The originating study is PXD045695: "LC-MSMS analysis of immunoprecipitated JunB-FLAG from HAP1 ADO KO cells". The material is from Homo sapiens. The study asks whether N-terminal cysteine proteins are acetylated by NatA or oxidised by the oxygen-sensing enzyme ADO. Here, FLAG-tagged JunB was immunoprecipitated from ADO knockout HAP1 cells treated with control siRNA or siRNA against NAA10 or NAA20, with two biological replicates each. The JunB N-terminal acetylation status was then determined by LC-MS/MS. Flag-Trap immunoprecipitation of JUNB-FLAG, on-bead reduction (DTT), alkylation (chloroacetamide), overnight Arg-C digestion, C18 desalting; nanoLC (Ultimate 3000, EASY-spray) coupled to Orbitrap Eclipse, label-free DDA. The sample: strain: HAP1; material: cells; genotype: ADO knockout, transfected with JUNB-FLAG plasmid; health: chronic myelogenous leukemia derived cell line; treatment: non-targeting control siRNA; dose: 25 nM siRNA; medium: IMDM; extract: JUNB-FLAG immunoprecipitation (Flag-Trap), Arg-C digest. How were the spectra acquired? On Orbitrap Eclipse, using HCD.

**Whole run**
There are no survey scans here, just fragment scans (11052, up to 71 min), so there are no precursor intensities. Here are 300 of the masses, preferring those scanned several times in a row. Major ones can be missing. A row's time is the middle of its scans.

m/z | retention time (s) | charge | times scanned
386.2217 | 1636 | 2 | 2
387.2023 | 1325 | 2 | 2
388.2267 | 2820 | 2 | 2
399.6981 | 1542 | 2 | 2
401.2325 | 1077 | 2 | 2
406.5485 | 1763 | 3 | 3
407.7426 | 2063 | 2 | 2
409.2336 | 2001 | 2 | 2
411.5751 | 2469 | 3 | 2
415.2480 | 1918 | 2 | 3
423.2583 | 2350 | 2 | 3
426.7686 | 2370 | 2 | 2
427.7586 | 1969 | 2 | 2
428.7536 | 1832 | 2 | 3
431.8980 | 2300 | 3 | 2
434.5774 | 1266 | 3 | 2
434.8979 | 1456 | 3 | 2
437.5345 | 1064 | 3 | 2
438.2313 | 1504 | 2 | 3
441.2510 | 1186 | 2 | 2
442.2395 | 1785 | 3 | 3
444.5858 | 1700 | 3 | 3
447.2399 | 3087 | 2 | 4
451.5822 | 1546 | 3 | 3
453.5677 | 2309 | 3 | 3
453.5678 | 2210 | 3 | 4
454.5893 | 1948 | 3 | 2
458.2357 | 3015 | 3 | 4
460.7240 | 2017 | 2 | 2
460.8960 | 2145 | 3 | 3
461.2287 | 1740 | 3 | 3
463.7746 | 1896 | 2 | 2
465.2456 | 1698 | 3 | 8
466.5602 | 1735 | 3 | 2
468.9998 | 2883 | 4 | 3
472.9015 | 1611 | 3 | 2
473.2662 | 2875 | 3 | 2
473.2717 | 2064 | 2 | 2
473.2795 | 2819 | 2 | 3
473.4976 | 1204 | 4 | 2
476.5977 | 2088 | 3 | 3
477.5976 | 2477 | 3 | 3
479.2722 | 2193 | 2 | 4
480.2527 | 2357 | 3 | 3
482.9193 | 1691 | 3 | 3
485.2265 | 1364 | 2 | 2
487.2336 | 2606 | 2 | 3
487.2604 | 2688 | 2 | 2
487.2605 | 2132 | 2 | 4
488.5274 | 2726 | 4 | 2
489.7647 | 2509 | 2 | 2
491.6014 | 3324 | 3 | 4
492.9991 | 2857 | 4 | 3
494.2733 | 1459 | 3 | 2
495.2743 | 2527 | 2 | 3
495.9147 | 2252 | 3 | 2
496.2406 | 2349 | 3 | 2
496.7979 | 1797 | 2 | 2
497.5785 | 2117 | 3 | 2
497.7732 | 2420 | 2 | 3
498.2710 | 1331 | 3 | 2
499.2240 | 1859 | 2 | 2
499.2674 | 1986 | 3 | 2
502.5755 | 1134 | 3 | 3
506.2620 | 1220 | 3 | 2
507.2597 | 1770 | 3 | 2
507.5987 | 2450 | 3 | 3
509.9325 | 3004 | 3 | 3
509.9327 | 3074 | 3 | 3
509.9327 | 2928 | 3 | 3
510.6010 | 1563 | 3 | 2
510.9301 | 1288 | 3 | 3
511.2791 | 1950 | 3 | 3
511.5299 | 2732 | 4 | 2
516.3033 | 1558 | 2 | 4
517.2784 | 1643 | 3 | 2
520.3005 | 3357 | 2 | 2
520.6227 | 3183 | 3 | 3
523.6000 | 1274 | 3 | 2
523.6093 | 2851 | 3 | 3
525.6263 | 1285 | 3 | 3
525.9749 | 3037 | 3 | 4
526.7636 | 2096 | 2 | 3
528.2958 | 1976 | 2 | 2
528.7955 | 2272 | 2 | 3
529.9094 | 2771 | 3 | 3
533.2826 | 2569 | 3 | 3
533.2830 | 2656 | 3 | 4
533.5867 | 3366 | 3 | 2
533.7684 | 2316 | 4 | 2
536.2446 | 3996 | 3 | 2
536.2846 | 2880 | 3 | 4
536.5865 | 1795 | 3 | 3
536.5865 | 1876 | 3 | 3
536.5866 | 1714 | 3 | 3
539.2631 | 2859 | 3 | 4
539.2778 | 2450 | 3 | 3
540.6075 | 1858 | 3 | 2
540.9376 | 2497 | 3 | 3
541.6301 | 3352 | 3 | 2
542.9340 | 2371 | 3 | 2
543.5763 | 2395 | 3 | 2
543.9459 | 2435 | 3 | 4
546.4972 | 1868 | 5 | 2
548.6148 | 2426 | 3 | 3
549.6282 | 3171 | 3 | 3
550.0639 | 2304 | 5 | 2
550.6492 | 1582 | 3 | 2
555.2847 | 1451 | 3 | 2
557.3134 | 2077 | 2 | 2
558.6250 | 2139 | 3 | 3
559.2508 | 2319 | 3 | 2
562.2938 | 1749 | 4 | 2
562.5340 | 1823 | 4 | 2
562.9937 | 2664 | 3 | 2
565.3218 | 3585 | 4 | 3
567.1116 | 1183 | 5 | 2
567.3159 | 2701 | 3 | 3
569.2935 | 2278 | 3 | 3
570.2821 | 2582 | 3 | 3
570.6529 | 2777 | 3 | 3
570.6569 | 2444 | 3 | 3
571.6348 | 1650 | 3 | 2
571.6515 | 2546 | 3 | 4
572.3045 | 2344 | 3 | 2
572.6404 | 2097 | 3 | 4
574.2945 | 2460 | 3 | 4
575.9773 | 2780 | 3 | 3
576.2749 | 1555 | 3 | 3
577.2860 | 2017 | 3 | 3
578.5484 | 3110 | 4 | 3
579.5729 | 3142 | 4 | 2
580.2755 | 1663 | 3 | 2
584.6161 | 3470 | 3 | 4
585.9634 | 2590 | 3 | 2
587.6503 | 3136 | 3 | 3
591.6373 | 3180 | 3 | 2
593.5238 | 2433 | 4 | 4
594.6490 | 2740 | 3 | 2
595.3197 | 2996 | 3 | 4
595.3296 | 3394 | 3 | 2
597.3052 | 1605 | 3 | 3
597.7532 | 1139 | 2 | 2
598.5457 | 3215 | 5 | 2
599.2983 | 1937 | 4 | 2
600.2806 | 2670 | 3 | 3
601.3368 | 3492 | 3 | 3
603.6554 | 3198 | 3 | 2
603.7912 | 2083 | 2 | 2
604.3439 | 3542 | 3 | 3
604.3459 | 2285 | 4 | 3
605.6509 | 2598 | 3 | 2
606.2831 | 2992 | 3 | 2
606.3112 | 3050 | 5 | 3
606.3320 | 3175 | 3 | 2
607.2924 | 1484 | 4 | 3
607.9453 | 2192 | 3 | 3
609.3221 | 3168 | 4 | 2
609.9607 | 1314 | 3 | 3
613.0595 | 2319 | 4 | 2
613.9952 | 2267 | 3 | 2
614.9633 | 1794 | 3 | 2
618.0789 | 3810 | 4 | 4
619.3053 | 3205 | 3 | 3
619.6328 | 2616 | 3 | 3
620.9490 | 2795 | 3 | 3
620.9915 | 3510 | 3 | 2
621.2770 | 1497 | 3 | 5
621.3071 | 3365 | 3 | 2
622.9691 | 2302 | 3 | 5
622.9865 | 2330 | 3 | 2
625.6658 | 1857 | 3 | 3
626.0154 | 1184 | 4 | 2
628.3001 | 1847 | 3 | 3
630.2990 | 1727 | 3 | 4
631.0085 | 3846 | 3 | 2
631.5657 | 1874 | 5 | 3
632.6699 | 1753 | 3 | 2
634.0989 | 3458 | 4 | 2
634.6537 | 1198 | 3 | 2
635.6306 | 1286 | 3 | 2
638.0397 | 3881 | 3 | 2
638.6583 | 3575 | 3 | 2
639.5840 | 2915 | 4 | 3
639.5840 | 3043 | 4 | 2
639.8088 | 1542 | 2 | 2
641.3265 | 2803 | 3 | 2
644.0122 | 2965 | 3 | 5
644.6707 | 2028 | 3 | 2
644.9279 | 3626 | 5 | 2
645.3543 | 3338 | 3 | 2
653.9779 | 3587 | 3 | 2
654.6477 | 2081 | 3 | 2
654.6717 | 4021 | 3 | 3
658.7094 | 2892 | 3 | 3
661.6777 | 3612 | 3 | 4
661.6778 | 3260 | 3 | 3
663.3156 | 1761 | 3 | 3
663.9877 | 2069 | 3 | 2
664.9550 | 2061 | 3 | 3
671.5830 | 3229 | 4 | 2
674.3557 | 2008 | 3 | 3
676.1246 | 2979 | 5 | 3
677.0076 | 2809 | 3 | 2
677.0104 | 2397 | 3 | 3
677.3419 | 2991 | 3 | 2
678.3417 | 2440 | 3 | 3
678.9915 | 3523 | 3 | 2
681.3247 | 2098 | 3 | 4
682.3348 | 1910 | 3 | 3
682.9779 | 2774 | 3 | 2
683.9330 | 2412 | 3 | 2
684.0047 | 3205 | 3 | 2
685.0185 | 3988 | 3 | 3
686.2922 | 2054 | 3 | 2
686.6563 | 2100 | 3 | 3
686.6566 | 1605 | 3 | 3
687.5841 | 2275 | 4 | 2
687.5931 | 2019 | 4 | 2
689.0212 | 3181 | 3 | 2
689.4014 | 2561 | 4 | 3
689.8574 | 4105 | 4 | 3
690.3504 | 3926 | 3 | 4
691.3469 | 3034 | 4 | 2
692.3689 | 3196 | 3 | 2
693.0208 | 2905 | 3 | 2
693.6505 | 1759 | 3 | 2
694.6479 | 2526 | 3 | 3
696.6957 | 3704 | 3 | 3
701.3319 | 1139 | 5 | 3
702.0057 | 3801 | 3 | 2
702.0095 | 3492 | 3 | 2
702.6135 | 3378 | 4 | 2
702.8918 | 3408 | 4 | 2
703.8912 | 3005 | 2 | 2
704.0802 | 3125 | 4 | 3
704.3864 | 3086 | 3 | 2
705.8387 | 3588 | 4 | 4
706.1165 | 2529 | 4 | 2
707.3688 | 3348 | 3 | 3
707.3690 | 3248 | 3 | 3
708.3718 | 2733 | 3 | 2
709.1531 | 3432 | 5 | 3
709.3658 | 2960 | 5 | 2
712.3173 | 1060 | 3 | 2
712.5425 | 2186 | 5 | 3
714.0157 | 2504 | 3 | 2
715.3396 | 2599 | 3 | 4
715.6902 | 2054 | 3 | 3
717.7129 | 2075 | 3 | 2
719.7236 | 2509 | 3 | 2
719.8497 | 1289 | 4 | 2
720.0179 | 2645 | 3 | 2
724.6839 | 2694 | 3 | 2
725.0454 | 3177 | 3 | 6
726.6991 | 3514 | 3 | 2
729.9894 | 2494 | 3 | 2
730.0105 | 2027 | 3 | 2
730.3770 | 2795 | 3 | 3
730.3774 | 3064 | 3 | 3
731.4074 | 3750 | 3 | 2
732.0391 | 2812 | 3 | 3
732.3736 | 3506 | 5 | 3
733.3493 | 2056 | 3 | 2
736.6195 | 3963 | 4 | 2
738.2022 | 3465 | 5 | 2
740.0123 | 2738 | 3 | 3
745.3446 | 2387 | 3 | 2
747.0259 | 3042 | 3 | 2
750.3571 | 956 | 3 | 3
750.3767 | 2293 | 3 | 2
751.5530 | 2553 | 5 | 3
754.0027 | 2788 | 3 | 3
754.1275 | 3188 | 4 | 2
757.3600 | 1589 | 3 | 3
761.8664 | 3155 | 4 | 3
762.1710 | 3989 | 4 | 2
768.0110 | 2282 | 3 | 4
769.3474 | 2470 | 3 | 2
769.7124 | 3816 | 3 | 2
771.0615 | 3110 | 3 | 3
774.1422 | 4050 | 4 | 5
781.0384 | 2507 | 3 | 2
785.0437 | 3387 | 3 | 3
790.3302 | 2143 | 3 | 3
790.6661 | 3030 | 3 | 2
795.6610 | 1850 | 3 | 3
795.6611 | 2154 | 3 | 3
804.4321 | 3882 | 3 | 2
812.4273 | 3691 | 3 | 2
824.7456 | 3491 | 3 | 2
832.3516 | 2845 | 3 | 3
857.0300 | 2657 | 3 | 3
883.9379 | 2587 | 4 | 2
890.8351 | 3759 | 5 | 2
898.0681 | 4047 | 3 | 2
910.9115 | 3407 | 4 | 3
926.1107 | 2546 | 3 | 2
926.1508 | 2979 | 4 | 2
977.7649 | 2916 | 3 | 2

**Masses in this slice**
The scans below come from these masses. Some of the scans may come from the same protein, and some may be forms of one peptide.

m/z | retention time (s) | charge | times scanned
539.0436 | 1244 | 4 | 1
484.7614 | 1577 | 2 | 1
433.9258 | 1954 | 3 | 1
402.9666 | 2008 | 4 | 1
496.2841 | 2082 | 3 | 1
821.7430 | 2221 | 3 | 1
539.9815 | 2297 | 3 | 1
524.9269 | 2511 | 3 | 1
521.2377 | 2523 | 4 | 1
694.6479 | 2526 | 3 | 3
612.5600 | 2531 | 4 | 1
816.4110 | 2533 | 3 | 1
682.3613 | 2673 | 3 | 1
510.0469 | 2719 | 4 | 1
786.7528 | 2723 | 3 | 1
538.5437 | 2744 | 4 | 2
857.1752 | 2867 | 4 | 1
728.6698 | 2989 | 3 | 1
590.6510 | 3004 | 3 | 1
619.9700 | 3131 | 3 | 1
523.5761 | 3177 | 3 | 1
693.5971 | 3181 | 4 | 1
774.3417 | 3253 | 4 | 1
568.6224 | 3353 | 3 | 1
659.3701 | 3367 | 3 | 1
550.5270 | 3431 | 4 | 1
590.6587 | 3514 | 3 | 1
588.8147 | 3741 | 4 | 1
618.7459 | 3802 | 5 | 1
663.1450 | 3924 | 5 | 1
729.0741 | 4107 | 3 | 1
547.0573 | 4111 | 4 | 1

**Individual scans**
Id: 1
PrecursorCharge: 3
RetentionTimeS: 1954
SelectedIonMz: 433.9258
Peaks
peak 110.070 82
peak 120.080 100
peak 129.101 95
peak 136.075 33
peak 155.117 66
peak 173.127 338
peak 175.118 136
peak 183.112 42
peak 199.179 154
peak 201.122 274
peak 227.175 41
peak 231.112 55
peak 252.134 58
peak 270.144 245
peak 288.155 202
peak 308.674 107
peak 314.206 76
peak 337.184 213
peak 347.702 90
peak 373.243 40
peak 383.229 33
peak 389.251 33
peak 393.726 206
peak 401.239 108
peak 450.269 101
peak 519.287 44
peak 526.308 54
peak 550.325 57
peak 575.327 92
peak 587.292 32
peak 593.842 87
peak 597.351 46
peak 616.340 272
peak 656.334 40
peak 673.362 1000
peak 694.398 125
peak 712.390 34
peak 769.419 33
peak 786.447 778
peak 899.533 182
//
Call: LSSLIIGPSKER
Conf.: confident
Protein: La-related protein 4B (LARP4B, Q92615)
Fragment assignments:
173.127 → a2
175.118 → y1
183.112 → b2-H2O
199.179 → internal LI-CO
201.122 → b2
227.175 → internal LI
270.144 → b3-H2O
288.155 → b3
308.674 → y5++
314.206 → internal SLI
337.184 → y6++
373.243 → a4
383.229 → b4-H2O
393.726 → y7++
401.239 → b4
450.269 → y8++
519.287 → y4
550.325 → y10++
593.842 → y11++
616.340 → y5
656.334 → y6-NH3
673.362 → y6
769.419 → y7-NH3
786.447 → y7
899.533 → y8

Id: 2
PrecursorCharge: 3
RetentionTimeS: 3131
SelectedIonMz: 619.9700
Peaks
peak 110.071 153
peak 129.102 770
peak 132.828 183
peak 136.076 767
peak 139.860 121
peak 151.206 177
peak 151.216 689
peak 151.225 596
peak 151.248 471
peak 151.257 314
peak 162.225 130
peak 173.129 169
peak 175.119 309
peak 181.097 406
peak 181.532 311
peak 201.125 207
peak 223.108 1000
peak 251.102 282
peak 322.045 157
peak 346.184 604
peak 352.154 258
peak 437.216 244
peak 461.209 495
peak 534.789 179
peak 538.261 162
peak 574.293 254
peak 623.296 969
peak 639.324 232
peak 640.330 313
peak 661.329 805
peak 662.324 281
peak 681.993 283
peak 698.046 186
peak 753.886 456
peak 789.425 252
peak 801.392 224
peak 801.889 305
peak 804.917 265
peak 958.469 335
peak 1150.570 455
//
Call: SYTPMKGGISNVWFDR
Conf.: probable
Protein: Lysophospholipase-like protein 1 (LYPLAL1, Q5VWZ2)
Fragment assignments:
136.076 → imm(Y)
175.119 → y1
223.108 → a2
251.102 → b2
352.154 → b3
437.216 → y3
623.296 → y4
753.886 → y13++
1150.570 → y10

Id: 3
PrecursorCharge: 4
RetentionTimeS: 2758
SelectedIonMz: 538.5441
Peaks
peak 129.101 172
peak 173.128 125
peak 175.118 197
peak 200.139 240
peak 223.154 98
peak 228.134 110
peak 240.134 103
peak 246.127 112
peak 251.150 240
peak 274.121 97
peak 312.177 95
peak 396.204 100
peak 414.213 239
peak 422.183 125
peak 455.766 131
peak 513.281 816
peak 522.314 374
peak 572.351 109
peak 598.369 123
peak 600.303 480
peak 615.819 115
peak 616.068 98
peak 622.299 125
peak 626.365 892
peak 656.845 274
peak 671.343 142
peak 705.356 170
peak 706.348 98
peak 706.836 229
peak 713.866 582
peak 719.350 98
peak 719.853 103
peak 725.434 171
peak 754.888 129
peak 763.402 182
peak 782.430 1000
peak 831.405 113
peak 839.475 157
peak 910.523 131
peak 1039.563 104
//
Call: HLYVLVNLC[Carbamidomethyl]EKPYPLHR
Conf.: confident
Protein: Legumain (LGMN, Q99538)
Fragment assignments:
175.118 → y1
200.139 → internal NL-CO
223.154 → a2
228.134 → internal NL
246.127 → internal LC[Carbamidomethyl]-CO
251.150 → b2
274.121 → internal LC[Carbamidomethyl]
312.177 → y2
396.204 → b3-H2O
414.213 → b3
455.766 → y7++
513.281 → b4
522.314 → y4
598.369 → a5
600.303 → y9++
626.365 → b5
656.845 → y10++
705.356 → y11-NH3++
713.866 → y11++
725.434 → b6
754.888 → y12-NH3++
763.402 → y12++
782.430 → y6
839.475 → b7
910.523 → y7
1039.563 → y8

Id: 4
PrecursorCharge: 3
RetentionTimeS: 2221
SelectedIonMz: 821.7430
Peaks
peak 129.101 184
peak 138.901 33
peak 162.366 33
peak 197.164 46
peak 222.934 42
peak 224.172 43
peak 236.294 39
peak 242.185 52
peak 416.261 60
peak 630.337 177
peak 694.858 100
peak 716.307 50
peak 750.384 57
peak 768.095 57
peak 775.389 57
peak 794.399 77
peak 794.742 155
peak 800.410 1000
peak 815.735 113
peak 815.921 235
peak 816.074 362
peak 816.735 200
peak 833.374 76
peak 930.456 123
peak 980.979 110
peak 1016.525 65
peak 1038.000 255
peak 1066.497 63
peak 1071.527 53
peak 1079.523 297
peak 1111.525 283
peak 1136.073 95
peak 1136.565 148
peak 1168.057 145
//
Call: KLM[Oxidation]NTNDLEESRQLTEEIQR
Conf.: confident
Protein: Legumain (LGMN, Q99538)
Fragment assignments:
224.172 → b2-H2O
242.185 → b2
416.261 → y3
630.337 → y10++
694.858 → y11++
775.389 → y6
800.410 → precursor-CH4SO+++
815.735 → precursor-H2O+++
815.921 → y13++
833.374 → b7
930.456 → y15++
980.979 → y16++
1016.525 → y8
1038.000 → y17++
1079.523 → y18-CH4SO++
1111.525 → y18++
1168.057 → y19++

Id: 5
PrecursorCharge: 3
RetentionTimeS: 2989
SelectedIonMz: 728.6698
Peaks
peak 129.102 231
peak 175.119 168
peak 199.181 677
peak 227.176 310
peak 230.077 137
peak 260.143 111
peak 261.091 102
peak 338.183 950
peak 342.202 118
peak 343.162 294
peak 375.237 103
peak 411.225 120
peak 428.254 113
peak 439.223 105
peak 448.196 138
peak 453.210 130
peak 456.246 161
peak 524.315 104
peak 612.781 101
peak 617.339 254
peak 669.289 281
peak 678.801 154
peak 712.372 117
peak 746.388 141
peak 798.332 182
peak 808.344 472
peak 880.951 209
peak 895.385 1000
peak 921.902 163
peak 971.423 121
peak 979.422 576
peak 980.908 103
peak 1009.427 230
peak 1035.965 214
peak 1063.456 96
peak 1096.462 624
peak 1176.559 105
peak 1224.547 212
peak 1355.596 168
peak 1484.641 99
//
Call: ILDNLMEMKSNPETDDYR
Conf.: confident
Protein: Sec1 family domain-containing protein 1 (SCFD1, Q8WVM8)
Fragment assignments:
175.119 → y1
199.181 → a2
227.176 → b2
230.077 → internal DN
260.143 → internal MK
261.091 → internal ME
338.183 → y2
342.202 → b3
343.162 → internal LDN
428.254 → a4
439.223 → b4-NH3
448.196 → y7++
453.210 → y3
456.246 → b4
612.781 → y10++
669.289 → y5
798.332 → y6
808.344 → y13++
895.385 → y7
921.902 → y15++
979.422 → y16++
1009.427 → y8
1035.965 → y17++
1096.462 → y9
1224.547 → y10
1355.596 → y11
1484.641 → y12

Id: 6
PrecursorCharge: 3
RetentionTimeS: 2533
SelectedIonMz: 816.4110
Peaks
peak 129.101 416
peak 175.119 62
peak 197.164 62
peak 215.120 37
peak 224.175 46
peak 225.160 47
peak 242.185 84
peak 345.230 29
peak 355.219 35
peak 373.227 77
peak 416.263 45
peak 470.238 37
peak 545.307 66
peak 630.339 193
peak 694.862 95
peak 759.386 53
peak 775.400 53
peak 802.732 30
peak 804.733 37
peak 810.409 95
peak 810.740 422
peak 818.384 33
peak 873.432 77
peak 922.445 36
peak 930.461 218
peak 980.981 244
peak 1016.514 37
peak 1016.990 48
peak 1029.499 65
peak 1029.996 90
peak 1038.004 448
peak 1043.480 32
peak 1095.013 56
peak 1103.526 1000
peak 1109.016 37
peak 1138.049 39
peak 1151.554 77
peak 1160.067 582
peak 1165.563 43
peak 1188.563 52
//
Relative to scan 4, this peptide measures about 16.00 Da lighter. Shared peaks include that scan's b2, y3, y6, y10++, y11++, y16++ and y17++. Shifted by that mass, divided by the ion's charge: scan 4's y18++ to 1103.526, y19++ to 1160.067.
Call: KLMNTNDLEESRQLTEEIQR
Conf.: confident
Protein: Legumain (LGMN, Q99538)
Fragment assignments:
175.119 → y1
224.175 → b2-H2O
225.160 → b2-NH3
242.185 → b2
345.230 → a3
355.219 → b3-H2O
373.227 → b3
416.263 → y3
470.238 → b4-NH3
545.307 → y4
630.339 → y10++
694.862 → y11++
759.386 → y12++
775.400 → y6
810.409 → precursor-H2O+++
810.740 → precursor-NH3+++
873.432 → y14++
930.461 → b8
980.981 → y16++
1029.499 → y17-NH3++
1029.996 → y17-NH3++ iso1
1038.004 → y17++
1095.013 → y18-NH3++
1103.526 → y18++
1151.554 → y19-NH3++
1160.067 → y19++
1188.563 → b10

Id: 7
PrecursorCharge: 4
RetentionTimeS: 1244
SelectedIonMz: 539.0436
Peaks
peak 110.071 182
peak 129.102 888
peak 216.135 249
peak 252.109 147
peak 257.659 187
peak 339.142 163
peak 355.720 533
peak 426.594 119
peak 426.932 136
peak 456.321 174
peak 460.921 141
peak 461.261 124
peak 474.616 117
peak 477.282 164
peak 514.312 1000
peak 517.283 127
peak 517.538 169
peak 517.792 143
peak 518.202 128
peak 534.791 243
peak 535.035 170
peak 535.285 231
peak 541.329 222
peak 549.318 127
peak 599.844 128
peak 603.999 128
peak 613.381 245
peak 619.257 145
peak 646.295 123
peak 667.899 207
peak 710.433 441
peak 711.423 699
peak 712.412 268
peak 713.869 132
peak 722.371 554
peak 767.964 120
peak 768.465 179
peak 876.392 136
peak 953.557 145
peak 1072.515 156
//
Call: SKENC[Carbamidomethyl]ISGPVKATAPVGGPKR
Conf.: confident
Protein: Aurora kinase A (AURKA, O14965)
Fragment assignments:
216.135 → b2
257.659 → y5++
355.720 → y7++
426.594 → y13+++
426.932 → y13+++ iso1
474.616 → y15+++
477.282 → y10++
514.312 → y5
534.791 → precursor-NH3++++
541.329 → y11++
613.381 → y6
619.257 → b5
667.899 → y14++
710.433 → y7
711.423 → y15++
722.371 → b14++
767.964 → y16++
768.465 → y16++ iso1
876.392 → b8
953.557 → y10
1072.515 → b10

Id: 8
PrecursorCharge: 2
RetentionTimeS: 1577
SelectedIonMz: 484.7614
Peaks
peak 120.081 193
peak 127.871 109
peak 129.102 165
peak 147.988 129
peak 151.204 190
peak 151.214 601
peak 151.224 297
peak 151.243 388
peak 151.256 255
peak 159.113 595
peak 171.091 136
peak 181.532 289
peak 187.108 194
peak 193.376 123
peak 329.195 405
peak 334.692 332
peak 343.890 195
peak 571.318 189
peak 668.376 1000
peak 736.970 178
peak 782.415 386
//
Call: SVNPEIPGR
Conf.: confident
Protein: SH3 domain-containing protein 19 (SH3D19, Q5HYK7)
Fragment assignments:
159.113 → a2
187.108 → b2
329.195 → y3
334.692 → y6++
571.318 → y5
668.376 → y6
782.415 → y7

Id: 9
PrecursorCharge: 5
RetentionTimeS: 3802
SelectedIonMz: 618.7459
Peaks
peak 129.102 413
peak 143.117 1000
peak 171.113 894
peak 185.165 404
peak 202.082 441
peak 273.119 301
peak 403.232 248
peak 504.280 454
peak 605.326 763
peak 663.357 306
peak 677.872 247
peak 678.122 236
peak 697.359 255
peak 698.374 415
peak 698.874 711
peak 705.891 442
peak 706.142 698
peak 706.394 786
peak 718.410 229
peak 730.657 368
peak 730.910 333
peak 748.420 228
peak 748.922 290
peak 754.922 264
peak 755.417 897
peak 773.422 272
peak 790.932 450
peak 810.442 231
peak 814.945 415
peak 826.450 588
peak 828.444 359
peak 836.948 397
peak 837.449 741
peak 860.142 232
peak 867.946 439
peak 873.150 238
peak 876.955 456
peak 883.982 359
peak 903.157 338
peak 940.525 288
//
Call: unassigned

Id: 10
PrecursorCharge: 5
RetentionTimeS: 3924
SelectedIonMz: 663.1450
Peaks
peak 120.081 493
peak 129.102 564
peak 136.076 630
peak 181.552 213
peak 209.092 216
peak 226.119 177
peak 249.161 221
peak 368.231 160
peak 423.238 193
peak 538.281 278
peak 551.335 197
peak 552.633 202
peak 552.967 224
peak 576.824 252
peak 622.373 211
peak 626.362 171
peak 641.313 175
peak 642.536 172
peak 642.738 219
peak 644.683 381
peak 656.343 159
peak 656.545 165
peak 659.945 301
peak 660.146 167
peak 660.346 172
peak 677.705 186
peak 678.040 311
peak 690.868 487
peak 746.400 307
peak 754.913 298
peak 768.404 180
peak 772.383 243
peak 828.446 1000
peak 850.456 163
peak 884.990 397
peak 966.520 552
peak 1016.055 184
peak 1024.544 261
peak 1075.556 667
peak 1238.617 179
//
Call: unknown

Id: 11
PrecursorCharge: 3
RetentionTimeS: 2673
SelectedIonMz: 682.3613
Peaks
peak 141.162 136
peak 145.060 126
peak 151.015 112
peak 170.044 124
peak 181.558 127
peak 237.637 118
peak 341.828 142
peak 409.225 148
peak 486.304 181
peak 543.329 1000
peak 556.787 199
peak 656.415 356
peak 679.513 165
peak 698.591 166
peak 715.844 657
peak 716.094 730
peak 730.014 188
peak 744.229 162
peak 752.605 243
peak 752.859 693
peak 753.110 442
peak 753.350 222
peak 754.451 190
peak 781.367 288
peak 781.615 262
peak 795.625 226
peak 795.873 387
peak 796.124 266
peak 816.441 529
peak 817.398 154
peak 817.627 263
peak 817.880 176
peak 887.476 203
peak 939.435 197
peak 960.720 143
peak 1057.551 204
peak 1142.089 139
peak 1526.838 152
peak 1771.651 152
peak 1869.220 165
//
Call: ILREIESTDTAC[Carbamidomethyl]IGPTLR
Conf.: probable
Protein: Exocyst complex component 6B (EXOC6B, Q9Y2D4)
Fragment assignments:
486.304 → y4
543.329 → y5
656.415 → y6
754.451 → b6
816.441 → y7
887.476 → y8
1057.551 → b9

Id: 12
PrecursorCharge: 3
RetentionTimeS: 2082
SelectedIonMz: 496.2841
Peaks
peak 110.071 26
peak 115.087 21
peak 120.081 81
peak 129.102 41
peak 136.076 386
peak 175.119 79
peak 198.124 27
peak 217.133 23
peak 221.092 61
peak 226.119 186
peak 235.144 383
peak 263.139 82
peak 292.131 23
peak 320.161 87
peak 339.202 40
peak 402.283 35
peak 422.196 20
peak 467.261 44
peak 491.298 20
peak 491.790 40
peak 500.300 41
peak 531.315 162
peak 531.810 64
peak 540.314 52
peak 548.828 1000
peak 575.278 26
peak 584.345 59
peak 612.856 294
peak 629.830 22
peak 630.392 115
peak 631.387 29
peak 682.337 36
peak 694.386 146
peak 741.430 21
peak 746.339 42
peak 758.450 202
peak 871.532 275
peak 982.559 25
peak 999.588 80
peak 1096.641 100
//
Call: VYGAPQLQVEKVR
Conf.: confident
Protein: Alpha-1,3-mannosyl-glycoprotein 2-beta-N-acetylglucosaminyltransferase (MGAT1, P26572)
Fragment assignments:
136.076 → imm(Y)
175.119 → y1
198.124 → internal PQ-CO
221.092 → internal YG
226.119 → internal PQ
235.144 → a2
263.139 → b2
292.131 → internal YGA
320.161 → b3
339.202 → internal PQL
402.283 → y3
467.261 → internal PQLQ
491.298 → y8-H2O++
491.790 → y8-NH3++
500.300 → y8++
540.314 → y9-NH3++
548.828 → y9++
584.345 → y10++
612.856 → y11++
630.392 → y5
694.386 → y12++
741.430 → y6-NH3
758.450 → y6
871.532 → y7
982.559 → y8-NH3
999.588 → y8
1096.641 → y9

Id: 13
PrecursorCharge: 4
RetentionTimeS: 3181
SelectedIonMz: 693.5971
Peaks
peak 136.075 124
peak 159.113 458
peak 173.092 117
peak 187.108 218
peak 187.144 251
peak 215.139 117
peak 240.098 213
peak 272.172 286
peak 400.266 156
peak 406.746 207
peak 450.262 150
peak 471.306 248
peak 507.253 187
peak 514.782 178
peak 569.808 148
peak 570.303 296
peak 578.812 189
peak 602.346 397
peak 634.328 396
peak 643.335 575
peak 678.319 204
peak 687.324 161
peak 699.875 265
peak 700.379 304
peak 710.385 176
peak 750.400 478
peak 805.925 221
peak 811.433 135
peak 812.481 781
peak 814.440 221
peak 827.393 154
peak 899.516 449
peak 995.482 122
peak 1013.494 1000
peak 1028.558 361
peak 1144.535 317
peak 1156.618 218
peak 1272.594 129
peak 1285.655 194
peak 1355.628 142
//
Call: SVISHSVTSDMQTIEQESPIMAKPR
Conf.: confident
Protein: ADP-ribosylation factor GTPase-activating protein 3 (ARFGAP3, Q9NP61)
Fragment assignments:
159.113 → a2
187.108 → b2
187.144 → internal TI-CO
215.139 → internal TI
272.172 → y2
400.266 → y3
406.746 → y7++
450.262 → y8++
471.306 → y4
507.253 → b10++
514.782 → y9++
569.808 → y10-H2O++
570.303 → y10-NH3++
578.812 → y10++
602.346 → y5
634.328 → y11-H2O++
643.335 → y11++
678.319 → b13-H2O++
687.324 → b13++
699.875 → y12++
700.379 → y12++ iso1
710.385 → b7
750.400 → y13++
811.433 → b8
812.481 → y7
899.516 → y8
995.482 → b10-H2O
1013.494 → b10
1028.558 → y9
1144.535 → b11
1156.618 → y10
1272.594 → b12
1285.655 → y11
1355.628 → b13-H2O

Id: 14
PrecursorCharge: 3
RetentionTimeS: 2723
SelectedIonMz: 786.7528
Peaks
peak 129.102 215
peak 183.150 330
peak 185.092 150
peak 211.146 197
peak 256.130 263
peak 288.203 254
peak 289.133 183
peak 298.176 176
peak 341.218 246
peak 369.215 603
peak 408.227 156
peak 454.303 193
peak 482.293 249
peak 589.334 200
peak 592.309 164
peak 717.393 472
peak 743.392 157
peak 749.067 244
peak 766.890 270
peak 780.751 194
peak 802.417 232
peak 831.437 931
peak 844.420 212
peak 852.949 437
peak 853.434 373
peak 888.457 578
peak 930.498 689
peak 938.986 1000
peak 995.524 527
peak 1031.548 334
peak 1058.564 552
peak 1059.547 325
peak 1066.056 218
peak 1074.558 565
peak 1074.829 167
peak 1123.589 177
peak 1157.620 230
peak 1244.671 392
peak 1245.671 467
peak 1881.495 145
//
Call: LPSALTATAC[Carbamidomethyl]KSVQVNGAATELR
Conf.: confident
Protein: La-related protein 4B (LARP4B, Q92615)
Fragment assignments:
183.150 → a2
185.092 → internal PS
211.146 → b2
256.130 → internal PSA
288.203 → y2
289.133 → internal C[Carbamidomethyl]K
298.176 → b3
341.218 → a4
369.215 → b4
454.303 → a5
482.293 → b5
589.334 → y5
592.309 → b12-H2O++
717.393 → y7
766.890 → y14++
780.751 → precursor-H2O+++
802.417 → y15++
831.437 → y8
844.420 → y16-NH3++
852.949 → y16++
888.457 → y17++
930.498 → y9
938.986 → y18++
995.524 → y19++
1058.564 → y10
1066.056 → y21-NH3++
1074.558 → y21++
1157.620 → y11
1244.671 → y12
1245.671 → y12 iso1

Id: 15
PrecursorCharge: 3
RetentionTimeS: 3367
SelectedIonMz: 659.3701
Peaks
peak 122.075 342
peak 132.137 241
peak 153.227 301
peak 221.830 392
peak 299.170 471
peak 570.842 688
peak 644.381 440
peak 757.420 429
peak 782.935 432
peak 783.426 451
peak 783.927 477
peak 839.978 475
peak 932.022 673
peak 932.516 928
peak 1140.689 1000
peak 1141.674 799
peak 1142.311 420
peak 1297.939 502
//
Call: IGQLNYFPSKQDILLAR
Conf.: probable
Protein: Guanine nucleotide-binding protein subunit alpha-12 (GNA12, Q03113)
Fragment assignments:
299.170 → b3
570.842 → y10++
644.381 → y11++
782.935 → y13++
932.022 → y16++
932.516 → y16++ iso1
1140.689 → y10

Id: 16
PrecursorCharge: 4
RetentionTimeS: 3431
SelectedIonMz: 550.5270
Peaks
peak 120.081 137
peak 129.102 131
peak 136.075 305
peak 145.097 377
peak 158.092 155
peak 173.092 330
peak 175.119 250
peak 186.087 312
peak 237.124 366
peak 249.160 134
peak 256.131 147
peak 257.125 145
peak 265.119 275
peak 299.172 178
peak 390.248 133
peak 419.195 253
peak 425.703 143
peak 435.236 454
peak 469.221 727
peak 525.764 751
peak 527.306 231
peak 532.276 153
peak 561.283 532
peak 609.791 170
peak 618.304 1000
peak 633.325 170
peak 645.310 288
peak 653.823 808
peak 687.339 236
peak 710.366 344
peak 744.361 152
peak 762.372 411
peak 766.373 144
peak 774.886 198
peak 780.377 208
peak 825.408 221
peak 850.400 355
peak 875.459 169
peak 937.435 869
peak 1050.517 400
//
Call: TATYITELANALSYC[Carbamidomethyl]HSKR
Conf.: confident
Protein: Aurora kinase A (AURKA, O14965)
Fragment assignments:
136.075 → imm(Y)
145.097 → a2
158.092 → y1-NH3
173.092 → b2
175.119 → y1
186.087 → internal AN
237.124 → internal TY-CO
256.131 → b3-H2O
257.125 → internal ANA
265.119 → internal TY
299.172 → internal LAN
390.248 → y3
419.195 → b4-H2O
425.703 → y6++
469.221 → y7++
525.764 → y8++
527.306 → y4
532.276 → b5-H2O
561.283 → y9++
609.791 → y10-NH3++
618.304 → y10++
633.325 → b6-H2O
645.310 → y11-NH3++
653.823 → y11++
687.339 → y5
710.366 → y12++
762.372 → b7-H2O
766.373 → y13-NH3++
774.886 → y13++
780.377 → b7
825.408 → y14++
850.400 → y6
875.459 → b8-H2O
937.435 → y7
1050.517 → y8

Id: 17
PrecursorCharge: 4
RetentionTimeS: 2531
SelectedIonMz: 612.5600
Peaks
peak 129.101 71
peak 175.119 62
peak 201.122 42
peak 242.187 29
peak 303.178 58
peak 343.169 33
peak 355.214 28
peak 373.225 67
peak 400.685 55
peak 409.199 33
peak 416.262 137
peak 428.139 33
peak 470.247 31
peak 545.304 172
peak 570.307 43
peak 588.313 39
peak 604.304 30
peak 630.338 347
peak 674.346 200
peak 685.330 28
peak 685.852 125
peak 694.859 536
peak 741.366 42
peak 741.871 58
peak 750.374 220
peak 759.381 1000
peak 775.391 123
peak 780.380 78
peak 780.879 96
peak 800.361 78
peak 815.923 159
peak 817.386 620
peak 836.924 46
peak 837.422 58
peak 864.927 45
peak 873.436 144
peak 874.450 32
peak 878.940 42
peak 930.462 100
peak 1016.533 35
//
The same neutral mass as scan 6, at another charge and at about the same time. Shared peaks include scan 6's y1, y3, y4, y6, y10++, y11++, y12++ and y14++.
Call: KLMNTNDLEESRQLTEEIQR
Conf.: confident
Protein: Legumain (LGMN, Q99538)
Fragment assignments:
175.119 → y1
242.187 → b2
303.178 → y2
343.169 → b6-NH3++
355.214 → b3-H2O
373.225 → b3
400.685 → b7-NH3++
409.199 → b7++
416.262 → y3
470.247 → b4-NH3
545.304 → y4
570.307 → b5-H2O
588.313 → b5
630.338 → y10++
674.346 → y5
685.330 → b6-NH3
685.852 → y11-H2O++
694.859 → y11++
750.374 → y12-H2O++
759.381 → y12++
775.391 → y6
780.380 → b13++
780.879 → b13++ iso1
800.361 → b7-NH3
815.923 → y13++
817.386 → b7
836.924 → b14++
837.422 → b14++ iso1
864.927 → y14-NH3++
873.436 → y14++
930.462 → b8
1016.533 → y8

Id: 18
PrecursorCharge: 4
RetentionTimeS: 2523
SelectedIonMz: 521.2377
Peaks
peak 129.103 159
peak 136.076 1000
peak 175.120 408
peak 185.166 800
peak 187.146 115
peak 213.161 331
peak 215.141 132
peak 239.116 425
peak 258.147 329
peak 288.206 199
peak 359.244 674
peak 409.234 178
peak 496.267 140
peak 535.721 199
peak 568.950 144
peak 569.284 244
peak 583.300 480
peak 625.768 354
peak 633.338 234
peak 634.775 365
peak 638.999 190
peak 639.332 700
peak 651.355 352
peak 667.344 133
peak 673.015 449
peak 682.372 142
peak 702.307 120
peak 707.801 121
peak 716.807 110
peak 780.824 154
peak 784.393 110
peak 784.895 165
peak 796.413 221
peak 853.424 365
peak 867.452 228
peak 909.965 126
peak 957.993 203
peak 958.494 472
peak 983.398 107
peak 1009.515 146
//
Call: THC[Carbamidomethyl]FNWHSPTYEYALR
Conf.: confident
Protein: Legumain (LGMN, Q99538)
Fragment assignments:
136.076 → imm(Y)
175.120 → y1
239.116 → b2
288.206 → y2
359.244 → y3
535.721 → b8++
625.768 → b10-H2O++
633.338 → y5-H2O
634.775 → b10++
651.355 → y5
707.801 → b11-NH3++
780.824 → b12++
796.413 → y6-H2O
983.398 → b7
Likely also present: IVSGIITPIHEQWEKANVSSPHR (5+, m/z 520.48): b2 213.161, y3 409.234, y4 496.267, y5 583.300, y6 682.372, y8 867.452

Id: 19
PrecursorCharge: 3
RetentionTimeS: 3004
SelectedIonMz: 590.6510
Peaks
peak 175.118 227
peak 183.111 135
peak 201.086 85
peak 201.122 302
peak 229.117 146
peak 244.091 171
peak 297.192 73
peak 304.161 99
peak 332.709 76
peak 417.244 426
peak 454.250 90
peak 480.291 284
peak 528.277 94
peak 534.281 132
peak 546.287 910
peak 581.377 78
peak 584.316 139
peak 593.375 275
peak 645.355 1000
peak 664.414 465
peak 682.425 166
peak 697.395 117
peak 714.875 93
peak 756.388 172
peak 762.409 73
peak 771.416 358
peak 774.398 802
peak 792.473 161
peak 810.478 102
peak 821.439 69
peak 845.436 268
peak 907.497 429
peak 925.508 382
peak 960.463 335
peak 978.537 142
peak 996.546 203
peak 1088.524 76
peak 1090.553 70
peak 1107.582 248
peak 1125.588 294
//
Call: EVIRLAQDAEVELER
Conf.: confident
Protein: Alpha-1,3-mannosyl-glycoprotein 2-beta-N-acetylglucosaminyltransferase (MGAT1, P26572)
Fragment assignments:
175.118 → y1
201.086 → internal AE
201.122 → a2
229.117 → b2
244.091 → internal QD
297.192 → b5-H2O++
304.161 → y2
332.709 → b6-H2O++
417.244 → y3
454.250 → b8-H2O++
480.291 → b4-H2O
528.277 → y4-H2O
546.287 → y4
593.375 → b5-H2O
645.355 → y5
664.414 → b6-H2O
682.425 → b6
714.875 → y12++
756.388 → y6-H2O
762.409 → y13-H2O++
771.416 → y13++
774.398 → y6
792.473 → b7-H2O
810.478 → b7
845.436 → y7
907.497 → b8-H2O
925.508 → b8
960.463 → y8
978.537 → b9-H2O
996.546 → b9
1088.524 → y9
1107.582 → b10-H2O
1125.588 → b10

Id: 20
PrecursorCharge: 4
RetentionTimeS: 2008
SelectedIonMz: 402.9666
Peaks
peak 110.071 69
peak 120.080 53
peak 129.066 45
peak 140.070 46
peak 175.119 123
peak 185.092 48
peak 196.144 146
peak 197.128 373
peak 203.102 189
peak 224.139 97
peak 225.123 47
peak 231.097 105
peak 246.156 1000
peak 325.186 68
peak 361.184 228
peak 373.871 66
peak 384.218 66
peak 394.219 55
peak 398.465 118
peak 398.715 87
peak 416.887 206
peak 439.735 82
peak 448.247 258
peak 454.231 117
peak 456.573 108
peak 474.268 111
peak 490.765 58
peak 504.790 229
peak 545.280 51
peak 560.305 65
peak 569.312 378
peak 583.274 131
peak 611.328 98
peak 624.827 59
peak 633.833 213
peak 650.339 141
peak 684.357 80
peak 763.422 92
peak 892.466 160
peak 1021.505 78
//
Call: QLTEEIQRHLDAR
Conf.: confident
Protein: Legumain (LGMN, Q99538)
Fragment assignments:
110.071 → imm(H)
175.119 → y1
203.102 → internal TE-CO
224.139 → b2-H2O
225.123 → b2-NH3
231.097 → internal TE
246.156 → y2
325.186 → b3-H2O
361.184 → y3
384.218 → y6++
398.465 → precursor-H2O++++
398.715 → precursor-NH3++++
439.735 → y7-NH3++
448.247 → y7++
454.231 → b4-H2O
456.573 → y11+++
474.268 → y4
490.765 → b8-H2O++
504.790 → y8++
560.305 → y9-H2O++
569.312 → y9++
583.274 → b5-H2O
611.328 → y5
633.833 → y10++
684.357 → y11++

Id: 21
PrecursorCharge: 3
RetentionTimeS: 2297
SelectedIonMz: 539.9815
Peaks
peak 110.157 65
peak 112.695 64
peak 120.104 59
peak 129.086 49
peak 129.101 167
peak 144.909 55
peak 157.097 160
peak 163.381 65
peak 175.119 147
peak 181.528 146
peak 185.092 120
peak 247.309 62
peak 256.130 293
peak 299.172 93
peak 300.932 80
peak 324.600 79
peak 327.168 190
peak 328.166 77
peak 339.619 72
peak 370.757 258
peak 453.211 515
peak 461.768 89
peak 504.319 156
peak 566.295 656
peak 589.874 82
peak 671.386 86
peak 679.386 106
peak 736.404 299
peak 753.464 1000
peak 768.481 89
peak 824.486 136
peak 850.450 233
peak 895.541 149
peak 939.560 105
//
Call: KLKELGVNGLIYDR
Conf.: probable
Protein: Glycerophosphocholine phosphodiesterase GPCPD1 (GPCPD1, Q9NPB8)
Fragment assignments:
175.119 → y1
328.166 → internal GVNG
453.211 → y3
461.768 → b9-NH3++
566.295 → y4
679.386 → y5
736.404 → y6
850.450 → y7
939.560 → b9

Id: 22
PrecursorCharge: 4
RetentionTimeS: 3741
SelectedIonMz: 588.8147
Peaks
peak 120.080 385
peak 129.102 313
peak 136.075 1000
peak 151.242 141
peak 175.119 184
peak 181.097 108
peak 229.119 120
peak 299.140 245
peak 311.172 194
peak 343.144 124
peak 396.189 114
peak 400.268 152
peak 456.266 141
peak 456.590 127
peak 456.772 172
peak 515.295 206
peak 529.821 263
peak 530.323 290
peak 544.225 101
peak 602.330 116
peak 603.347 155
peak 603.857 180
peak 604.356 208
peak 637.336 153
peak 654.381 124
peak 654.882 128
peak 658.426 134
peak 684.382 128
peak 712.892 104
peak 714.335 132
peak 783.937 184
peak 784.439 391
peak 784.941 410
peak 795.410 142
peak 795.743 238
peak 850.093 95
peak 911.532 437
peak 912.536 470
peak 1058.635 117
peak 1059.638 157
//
Call: DSFKAFAKALGVMDDLKSGVPR
Conf.: possible
Protein: Alpha-1,3-mannosyl-glycoprotein 2-beta-N-acetylglucosaminyltransferase (MGAT1, P26572), if the peptide is right
Fragment assignments:
120.080 → imm(F)
175.119 → y1
515.295 → y5
637.336 → y12++
784.439 → y15-H2O++
784.941 → y15-NH3++

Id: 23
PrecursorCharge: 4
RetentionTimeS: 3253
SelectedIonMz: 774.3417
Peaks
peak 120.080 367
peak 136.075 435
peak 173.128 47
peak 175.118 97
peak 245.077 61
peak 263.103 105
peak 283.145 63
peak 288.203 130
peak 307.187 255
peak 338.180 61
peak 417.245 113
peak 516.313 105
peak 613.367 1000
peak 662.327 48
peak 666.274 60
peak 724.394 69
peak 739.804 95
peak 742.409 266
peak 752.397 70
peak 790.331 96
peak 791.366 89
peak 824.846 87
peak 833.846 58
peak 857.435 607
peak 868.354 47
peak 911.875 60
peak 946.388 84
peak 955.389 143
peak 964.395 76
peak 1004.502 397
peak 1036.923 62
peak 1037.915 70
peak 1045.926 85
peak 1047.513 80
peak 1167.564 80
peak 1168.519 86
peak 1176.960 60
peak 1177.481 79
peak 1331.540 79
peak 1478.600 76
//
Call: KKYNDDSDDSYFTSSSSYFDEPVELR
Conf.: confident
Protein: ADP-ribosylation factor GTPase-activating protein 3 (ARFGAP3, Q9NP61)
Fragment assignments:
120.080 → imm(F)
136.075 → imm(Y)
175.118 → y1
245.077 → internal DE
263.103 → internal FD
288.203 → y2
307.187 → y5++
417.245 → y3
516.313 → y4
613.367 → y5
666.274 → b11++
724.394 → y6-H2O
739.804 → b12++
742.409 → y6
790.331 → b13++
824.846 → b14-H2O++
833.846 → b14++
857.435 → y7
868.354 → b15-H2O++
911.875 → b16-H2O++
955.389 → b17-H2O++
964.395 → b17++
1004.502 → y8
1036.923 → b18-H2O++
1045.926 → b18++
1167.564 → y9
1331.540 → b11
1478.600 → b12

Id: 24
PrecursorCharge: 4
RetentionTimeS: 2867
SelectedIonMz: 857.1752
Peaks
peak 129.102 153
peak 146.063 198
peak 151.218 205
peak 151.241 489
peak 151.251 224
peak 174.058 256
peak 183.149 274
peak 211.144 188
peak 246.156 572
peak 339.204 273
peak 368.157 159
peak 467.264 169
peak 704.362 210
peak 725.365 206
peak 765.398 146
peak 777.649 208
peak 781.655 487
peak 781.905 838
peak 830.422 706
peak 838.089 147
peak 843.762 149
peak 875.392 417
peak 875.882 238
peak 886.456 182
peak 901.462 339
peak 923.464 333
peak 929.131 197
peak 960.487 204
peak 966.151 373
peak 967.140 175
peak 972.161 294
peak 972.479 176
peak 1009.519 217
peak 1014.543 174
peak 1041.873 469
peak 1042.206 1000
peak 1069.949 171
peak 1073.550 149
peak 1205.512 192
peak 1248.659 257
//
Call: [Acetyl]-MEPLQQQQQQQQQQQKQPHLAPLQMDAR
Conf.: likely
Competing matches: MEPLQQQQQQQQQQQK[Acetyl]QPHLAPLQMDAR, unlikely
The doubt is over which residue is modified.
Protein: AT-rich interactive domain-containing protein 3B (ARID3B, Q8IVW6)
Fragment assignments (best match):
146.063 → a1
174.058 → b1
246.156 → y2
339.204 → internal PLQ
467.264 → internal PLQQ
781.655 → y26++++
781.905 → y26++++ iso1
830.422 → y7
843.762 → y21+++
886.456 → y22+++
901.462 → y8
929.131 → y23+++
1009.519 → y25+++
1014.543 → y9
1041.873 → y26+++
1042.206 → y26+++ iso1
1248.659 → y11

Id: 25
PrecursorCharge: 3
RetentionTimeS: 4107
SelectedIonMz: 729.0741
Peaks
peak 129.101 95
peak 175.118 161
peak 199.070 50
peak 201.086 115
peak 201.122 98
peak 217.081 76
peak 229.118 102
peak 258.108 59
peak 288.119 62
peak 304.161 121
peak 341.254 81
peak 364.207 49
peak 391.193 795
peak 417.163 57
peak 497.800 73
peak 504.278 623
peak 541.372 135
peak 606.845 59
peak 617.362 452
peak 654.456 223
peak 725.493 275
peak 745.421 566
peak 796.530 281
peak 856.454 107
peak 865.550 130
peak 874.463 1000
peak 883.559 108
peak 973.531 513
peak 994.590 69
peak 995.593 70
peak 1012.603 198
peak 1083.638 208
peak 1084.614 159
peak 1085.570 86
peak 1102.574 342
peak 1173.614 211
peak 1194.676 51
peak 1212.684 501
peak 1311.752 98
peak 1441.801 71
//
Call: KIVSLLAASEAEVEQLLSER
Conf.: confident
Protein: Legumain (LGMN, Q99538)
Fragment assignments:
175.118 → y1
199.070 → internal SE-H2O
201.086 → internal EA
201.122 → internal SL
217.081 → internal SE
229.118 → internal EV
258.108 → internal EQ
288.119 → internal ASE
304.161 → y2
341.254 → b3
364.207 → y6-H2O++
391.193 → y3
417.163 → internal SEAE
497.800 → b10-H2O++
504.278 → y4
541.372 → b5
606.845 → b12++
617.362 → y5
654.456 → b6
725.493 → b7
745.421 → y6
796.530 → b8
856.454 → y7-H2O
865.550 → b9-H2O
874.463 → y7
883.559 → b9
973.531 → y8
994.590 → b10-H2O
995.593 → b10-H2O iso1
1012.603 → b10
1083.638 → b11
1102.574 → y9
1173.614 → y10
1194.676 → b12-H2O
1212.684 → b12
1311.752 → b13

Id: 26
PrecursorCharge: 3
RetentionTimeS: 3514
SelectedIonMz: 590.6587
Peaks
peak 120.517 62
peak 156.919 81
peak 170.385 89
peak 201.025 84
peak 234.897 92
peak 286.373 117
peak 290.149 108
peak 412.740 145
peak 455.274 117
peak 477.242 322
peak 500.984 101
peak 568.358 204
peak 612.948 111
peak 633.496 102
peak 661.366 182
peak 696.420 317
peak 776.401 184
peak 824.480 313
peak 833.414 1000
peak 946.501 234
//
Call: QRGLLQQIGDALSSQR
Conf.: confident
Protein: Alpha-1,3-mannosyl-glycoprotein 2-beta-N-acetylglucosaminyltransferase (MGAT1, P26572)
Fragment assignments:
412.740 → b7++
455.274 → b4
477.242 → y4
568.358 → b5
661.366 → y6
696.420 → b6
776.401 → y7
824.480 → b7
833.414 → y8
946.501 → y9

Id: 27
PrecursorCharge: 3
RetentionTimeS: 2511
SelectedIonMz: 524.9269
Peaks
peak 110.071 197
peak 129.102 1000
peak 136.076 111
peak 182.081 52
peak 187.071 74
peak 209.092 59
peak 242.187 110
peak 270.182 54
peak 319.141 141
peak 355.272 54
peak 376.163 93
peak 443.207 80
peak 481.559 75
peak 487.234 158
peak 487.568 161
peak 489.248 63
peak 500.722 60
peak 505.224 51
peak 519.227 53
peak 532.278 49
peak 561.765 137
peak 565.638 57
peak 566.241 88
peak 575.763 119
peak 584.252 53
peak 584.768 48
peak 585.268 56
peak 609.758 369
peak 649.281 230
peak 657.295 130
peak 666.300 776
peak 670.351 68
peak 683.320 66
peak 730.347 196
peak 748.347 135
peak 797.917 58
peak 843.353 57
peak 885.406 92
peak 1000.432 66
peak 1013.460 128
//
Call: IKLSMDHVC[Carbamidomethyl]LGHY
Conf.: confident
Protein: Legumain (LGMN, Q99538)
Fragment assignments:
110.071 → imm(H)
136.076 → imm(Y)
182.081 → y1
242.187 → b2
319.141 → y2
355.272 → b3
376.163 → y3
443.207 → y7++
487.234 → y12+++
487.568 → y12+++ iso1
489.248 → y4
500.722 → y8++
566.241 → y9++
609.758 → y10++
649.281 → y5
657.295 → y11-H2O++
666.300 → y11++
730.347 → y12++
748.347 → y6
885.406 → y7
1000.432 → y8

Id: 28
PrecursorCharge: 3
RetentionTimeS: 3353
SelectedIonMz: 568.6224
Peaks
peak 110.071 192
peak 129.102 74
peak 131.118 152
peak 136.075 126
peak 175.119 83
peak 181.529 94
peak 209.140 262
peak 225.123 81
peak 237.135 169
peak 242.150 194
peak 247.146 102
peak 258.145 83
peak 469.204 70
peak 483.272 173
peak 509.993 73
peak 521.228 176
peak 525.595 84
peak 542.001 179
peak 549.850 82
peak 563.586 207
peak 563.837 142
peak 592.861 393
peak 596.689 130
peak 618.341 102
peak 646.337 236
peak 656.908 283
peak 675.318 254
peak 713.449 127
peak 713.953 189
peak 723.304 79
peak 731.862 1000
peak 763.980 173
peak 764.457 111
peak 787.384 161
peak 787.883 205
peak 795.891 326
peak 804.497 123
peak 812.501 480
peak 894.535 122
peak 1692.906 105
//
Call: IQILERLDSDWC[Carbamidomethyl]R
Conf.: probable
Protein: SH3 domain-containing protein 19 (SH3D19, Q5HYK7)
Fragment assignments:
175.119 → y1
225.123 → b2-NH3
242.150 → b2
521.228 → y3
675.318 → y10++
731.862 → y11++
787.384 → y12-NH3++
787.883 → y12-NH3++ iso1
795.891 → y12++

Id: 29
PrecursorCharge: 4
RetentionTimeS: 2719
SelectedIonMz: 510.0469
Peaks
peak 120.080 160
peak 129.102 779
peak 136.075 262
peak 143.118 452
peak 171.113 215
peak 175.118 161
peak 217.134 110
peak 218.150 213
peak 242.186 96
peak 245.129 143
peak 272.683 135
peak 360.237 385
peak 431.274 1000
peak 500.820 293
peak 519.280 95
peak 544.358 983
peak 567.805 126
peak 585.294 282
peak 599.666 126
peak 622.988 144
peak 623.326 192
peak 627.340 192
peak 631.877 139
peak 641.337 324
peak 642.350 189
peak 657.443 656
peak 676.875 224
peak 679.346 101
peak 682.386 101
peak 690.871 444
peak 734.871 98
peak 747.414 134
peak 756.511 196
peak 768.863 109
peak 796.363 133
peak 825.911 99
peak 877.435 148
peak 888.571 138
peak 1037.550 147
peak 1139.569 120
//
Call: LKDANKFGYPFVIIAGKR
Conf.: confident
Protein: Probable proline--tRNA ligase, mitochondrial (PARS2, Q7L3T8)
Fragment assignments:
120.080 → imm(F)
136.075 → imm(Y)
175.118 → y1
217.134 → internal PF-CO
242.186 → b2
245.129 → internal PF
272.683 → y5++
360.237 → y3
431.274 → y4
500.820 → y9++
519.280 → b9++
544.358 → y5
567.805 → b10++
641.337 → b11++
657.443 → y6
690.871 → b12++
747.414 → b13++
756.511 → y7
1037.550 → b9

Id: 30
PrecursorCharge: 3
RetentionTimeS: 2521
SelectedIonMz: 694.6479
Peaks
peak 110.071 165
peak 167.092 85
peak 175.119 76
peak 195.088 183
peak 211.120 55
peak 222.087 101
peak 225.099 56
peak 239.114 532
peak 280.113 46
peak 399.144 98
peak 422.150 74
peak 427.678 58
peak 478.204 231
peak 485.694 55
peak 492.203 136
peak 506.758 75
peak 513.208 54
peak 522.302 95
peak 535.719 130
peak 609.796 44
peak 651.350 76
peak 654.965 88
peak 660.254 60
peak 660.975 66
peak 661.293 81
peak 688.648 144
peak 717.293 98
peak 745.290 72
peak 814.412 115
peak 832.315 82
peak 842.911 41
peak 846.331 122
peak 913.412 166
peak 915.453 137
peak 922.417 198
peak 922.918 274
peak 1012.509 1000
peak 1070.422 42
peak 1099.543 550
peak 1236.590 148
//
The same neutral mass as scan 18, at another charge and at about the same time. Shared peaks include that scan's b2, b8++, y1 and y5.
Call: THC[Carbamidomethyl]FNWHSPTYEYALR
Conf.: confident
Protein: Legumain (LGMN, Q99538)
Fragment assignments:
110.071 → imm(H)
175.119 → y1
211.120 → a2
225.099 → internal HS
239.114 → b2
399.144 → b3
422.150 → internal C[Carbamidomethyl]FN
492.203 → b7++
506.758 → y8++
522.302 → y4
535.719 → b8++
609.796 → y10-H2O++
651.350 → y5
660.254 → b5
688.648 → precursor-H2O+++
814.412 → y6
846.331 → b6
913.412 → y14-H2O++
915.453 → y7
922.417 → y14++
922.918 → y14++ iso1
1012.509 → y8
1070.422 → b8
1099.543 → y9
1236.590 → y10

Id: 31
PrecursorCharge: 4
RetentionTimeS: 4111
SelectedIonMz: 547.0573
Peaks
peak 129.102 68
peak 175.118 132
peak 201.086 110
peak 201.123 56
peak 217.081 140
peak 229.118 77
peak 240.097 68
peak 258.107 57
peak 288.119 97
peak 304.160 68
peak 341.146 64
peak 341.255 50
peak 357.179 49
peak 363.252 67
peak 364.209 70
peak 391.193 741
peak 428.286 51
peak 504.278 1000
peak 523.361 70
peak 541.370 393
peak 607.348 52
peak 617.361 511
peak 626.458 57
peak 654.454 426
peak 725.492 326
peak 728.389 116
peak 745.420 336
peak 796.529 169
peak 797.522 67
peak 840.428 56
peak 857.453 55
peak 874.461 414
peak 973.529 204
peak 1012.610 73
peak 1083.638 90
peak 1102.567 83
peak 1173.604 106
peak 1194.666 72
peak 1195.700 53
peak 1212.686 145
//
Same neutral mass as scan 25, at another charge and at about the same time. Recurring here: that scan's y3, y4, y5, y6, y7, y8, y9 and y10.
Call: KIVSLLAASEAEVEQLLSER
Conf.: confident
Protein: Legumain (LGMN, Q99538)
Fragment assignments:
175.118 → y1
201.086 → internal EA
201.123 → internal SL
217.081 → internal SE
229.118 → internal EV
240.097 → internal EQ-H2O
258.107 → internal EQ
288.119 → internal ASE
304.160 → y2
341.255 → b3
357.179 → internal VEQ
363.252 → b7++
364.209 → y6-H2O++
391.193 → y3
428.286 → b4
504.278 → y4
523.361 → b5-H2O
541.370 → b5
617.361 → y5
626.458 → a6
654.454 → b6
725.492 → b7
728.389 → y6-NH3
745.420 → y6
796.529 → b8
874.461 → y7
973.529 → y8
1012.610 → b10
1083.638 → b11
1102.567 → y9
1173.604 → y10
1194.666 → b12-H2O
1212.686 → b12

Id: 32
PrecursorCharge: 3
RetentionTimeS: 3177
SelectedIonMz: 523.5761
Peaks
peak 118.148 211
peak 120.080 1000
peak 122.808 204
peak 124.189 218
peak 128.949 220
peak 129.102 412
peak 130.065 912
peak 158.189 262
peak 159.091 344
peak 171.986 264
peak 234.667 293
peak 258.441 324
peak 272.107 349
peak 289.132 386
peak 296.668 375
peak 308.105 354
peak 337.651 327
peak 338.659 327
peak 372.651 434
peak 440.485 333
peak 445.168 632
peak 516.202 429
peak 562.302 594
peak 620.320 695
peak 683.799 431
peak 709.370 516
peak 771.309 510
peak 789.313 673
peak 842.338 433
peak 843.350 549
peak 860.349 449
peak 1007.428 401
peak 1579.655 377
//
Call: C[Carbamidomethyl]FHAWSAFC[Carbamidomethyl]KALA
Conf.: confident
Protein: Protein flightless-1 homolog (FLII, Q13045)
Fragment assignments:
120.080 → imm(F)
159.091 → imm(W)
289.132 → internal C[Carbamidomethyl]K
308.105 → b2
445.168 → b3
516.202 → b4
562.302 → y5
683.799 → b11++
709.370 → y6
771.309 → b6-H2O
789.313 → b6
842.338 → b7-H2O
860.349 → b7
1007.428 → b8

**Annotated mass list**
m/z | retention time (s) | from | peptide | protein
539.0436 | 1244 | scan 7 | SKENC[Carbamidomethyl]ISGPVKATAPVGGPKR | AURKA
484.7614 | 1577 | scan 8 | SVNPEIPGR | SH3D19
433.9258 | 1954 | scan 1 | LSSLIIGPSKER | LARP4B
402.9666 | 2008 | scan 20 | QLTEEIQRHLDAR | LGMN
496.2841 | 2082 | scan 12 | VYGAPQLQVEKVR | MGAT1
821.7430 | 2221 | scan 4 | KLM[Oxidation]NTNDLEESRQLTEEIQR | LGMN
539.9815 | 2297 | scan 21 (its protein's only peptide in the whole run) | KLKELGVNGLIYDR | GPCPD1 (rests on one peptide)
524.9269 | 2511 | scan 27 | IKLSMDHVC[Carbamidomethyl]LGHY | LGMN
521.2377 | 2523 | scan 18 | THC[Carbamidomethyl]FNWHSPTYEYALR | LGMN
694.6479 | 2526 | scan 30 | THC[Carbamidomethyl]FNWHSPTYEYALR | LGMN
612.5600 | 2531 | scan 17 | KLMNTNDLEESRQLTEEIQR | LGMN
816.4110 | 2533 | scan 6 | KLMNTNDLEESRQLTEEIQR | LGMN
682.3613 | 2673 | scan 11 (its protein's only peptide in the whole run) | ILREIESTDTAC[Carbamidomethyl]IGPTLR | EXOC6B (rests on one peptide)
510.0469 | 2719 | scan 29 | LKDANKFGYPFVIIAGKR | PARS2
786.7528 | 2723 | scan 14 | LPSALTATAC[Carbamidomethyl]KSVQVNGAATELR | LARP4B
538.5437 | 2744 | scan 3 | HLYVLVNLC[Carbamidomethyl]EKPYPLHR | LGMN
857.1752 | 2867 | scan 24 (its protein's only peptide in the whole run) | [Acetyl]-MEPLQQQQQQQQQQQKQPHLAPLQMDAR (site uncertain) | ARID3B (rests on one peptide)
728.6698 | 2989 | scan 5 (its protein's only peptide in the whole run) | ILDNLMEMKSNPETDDYR | SCFD1 (rests on one peptide)
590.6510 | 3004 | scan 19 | EVIRLAQDAEVELER | MGAT1
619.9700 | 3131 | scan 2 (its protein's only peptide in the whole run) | SYTPMKGGISNVWFDR | LYPLAL1 (rests on one peptide)
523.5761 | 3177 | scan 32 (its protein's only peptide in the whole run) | C[Carbamidomethyl]FHAWSAFC[Carbamidomethyl]KALA | FLII (rests on one peptide)
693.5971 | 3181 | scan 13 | SVISHSVTSDMQTIEQESPIMAKPR | ARFGAP3
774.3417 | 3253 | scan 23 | KKYNDDSDDSYFTSSSSYFDEPVELR | ARFGAP3
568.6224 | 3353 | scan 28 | IQILERLDSDWC[Carbamidomethyl]R | SH3D19
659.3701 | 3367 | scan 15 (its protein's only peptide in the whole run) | IGQLNYFPSKQDILLAR | GNA12 (rests on one peptide)
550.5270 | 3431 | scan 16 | TATYITELANALSYC[Carbamidomethyl]HSKR | AURKA
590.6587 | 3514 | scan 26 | QRGLLQQIGDALSSQR | MGAT1
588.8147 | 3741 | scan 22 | DSFKAFAKALGVMDDLKSGVPR (uncertain) | MGAT1, if the peptide is right
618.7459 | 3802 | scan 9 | not assigned | -
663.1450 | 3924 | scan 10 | not assigned | -
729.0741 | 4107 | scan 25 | KIVSLLAASEAEVEQLLSER | LGMN
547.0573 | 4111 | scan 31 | KIVSLLAASEAEVEQLLSER | LGMN

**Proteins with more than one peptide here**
- Scans 1 and 14: 2 peptides of La-related protein 4B (LARP4B, Q92615). These scans cover residues 554-565 and 624-646 of its 738 residues.
- Scans 3, 4, 6, 17, 18, 20, 25, 27, 30 and 31: 6 peptides of Legumain (LGMN, Q99538). These scans cover residues 318-342, 351-370 and 388-433 of its 433 residues.
- Scans 7 and 16: 2 peptides of Aurora kinase A (AURKA, O14965). These scans cover residues 4-24 and 233-251 of its 403 residues.
- Scans 8 and 28: 2 peptides of SH3 domain-containing protein 19 (SH3D19, Q5HYK7). These scans cover residues 114-122 and 688-700 of its 790 residues.
- Scans 12, 19 and 26: 3 peptides of Alpha-1,3-mannosyl-glycoprotein 2-beta-N-acetylglucosaminyltransferase (MGAT1, P26572). These scans cover residues 53-83 and 362-374 of its 445 residues. Scan 22 may belong here too.
- Scans 13 and 23: 2 peptides of ADP-ribosylation factor GTPase-activating protein 3 (ARFGAP3, Q9NP61). These scans cover residues 314-364 of its 516 residues.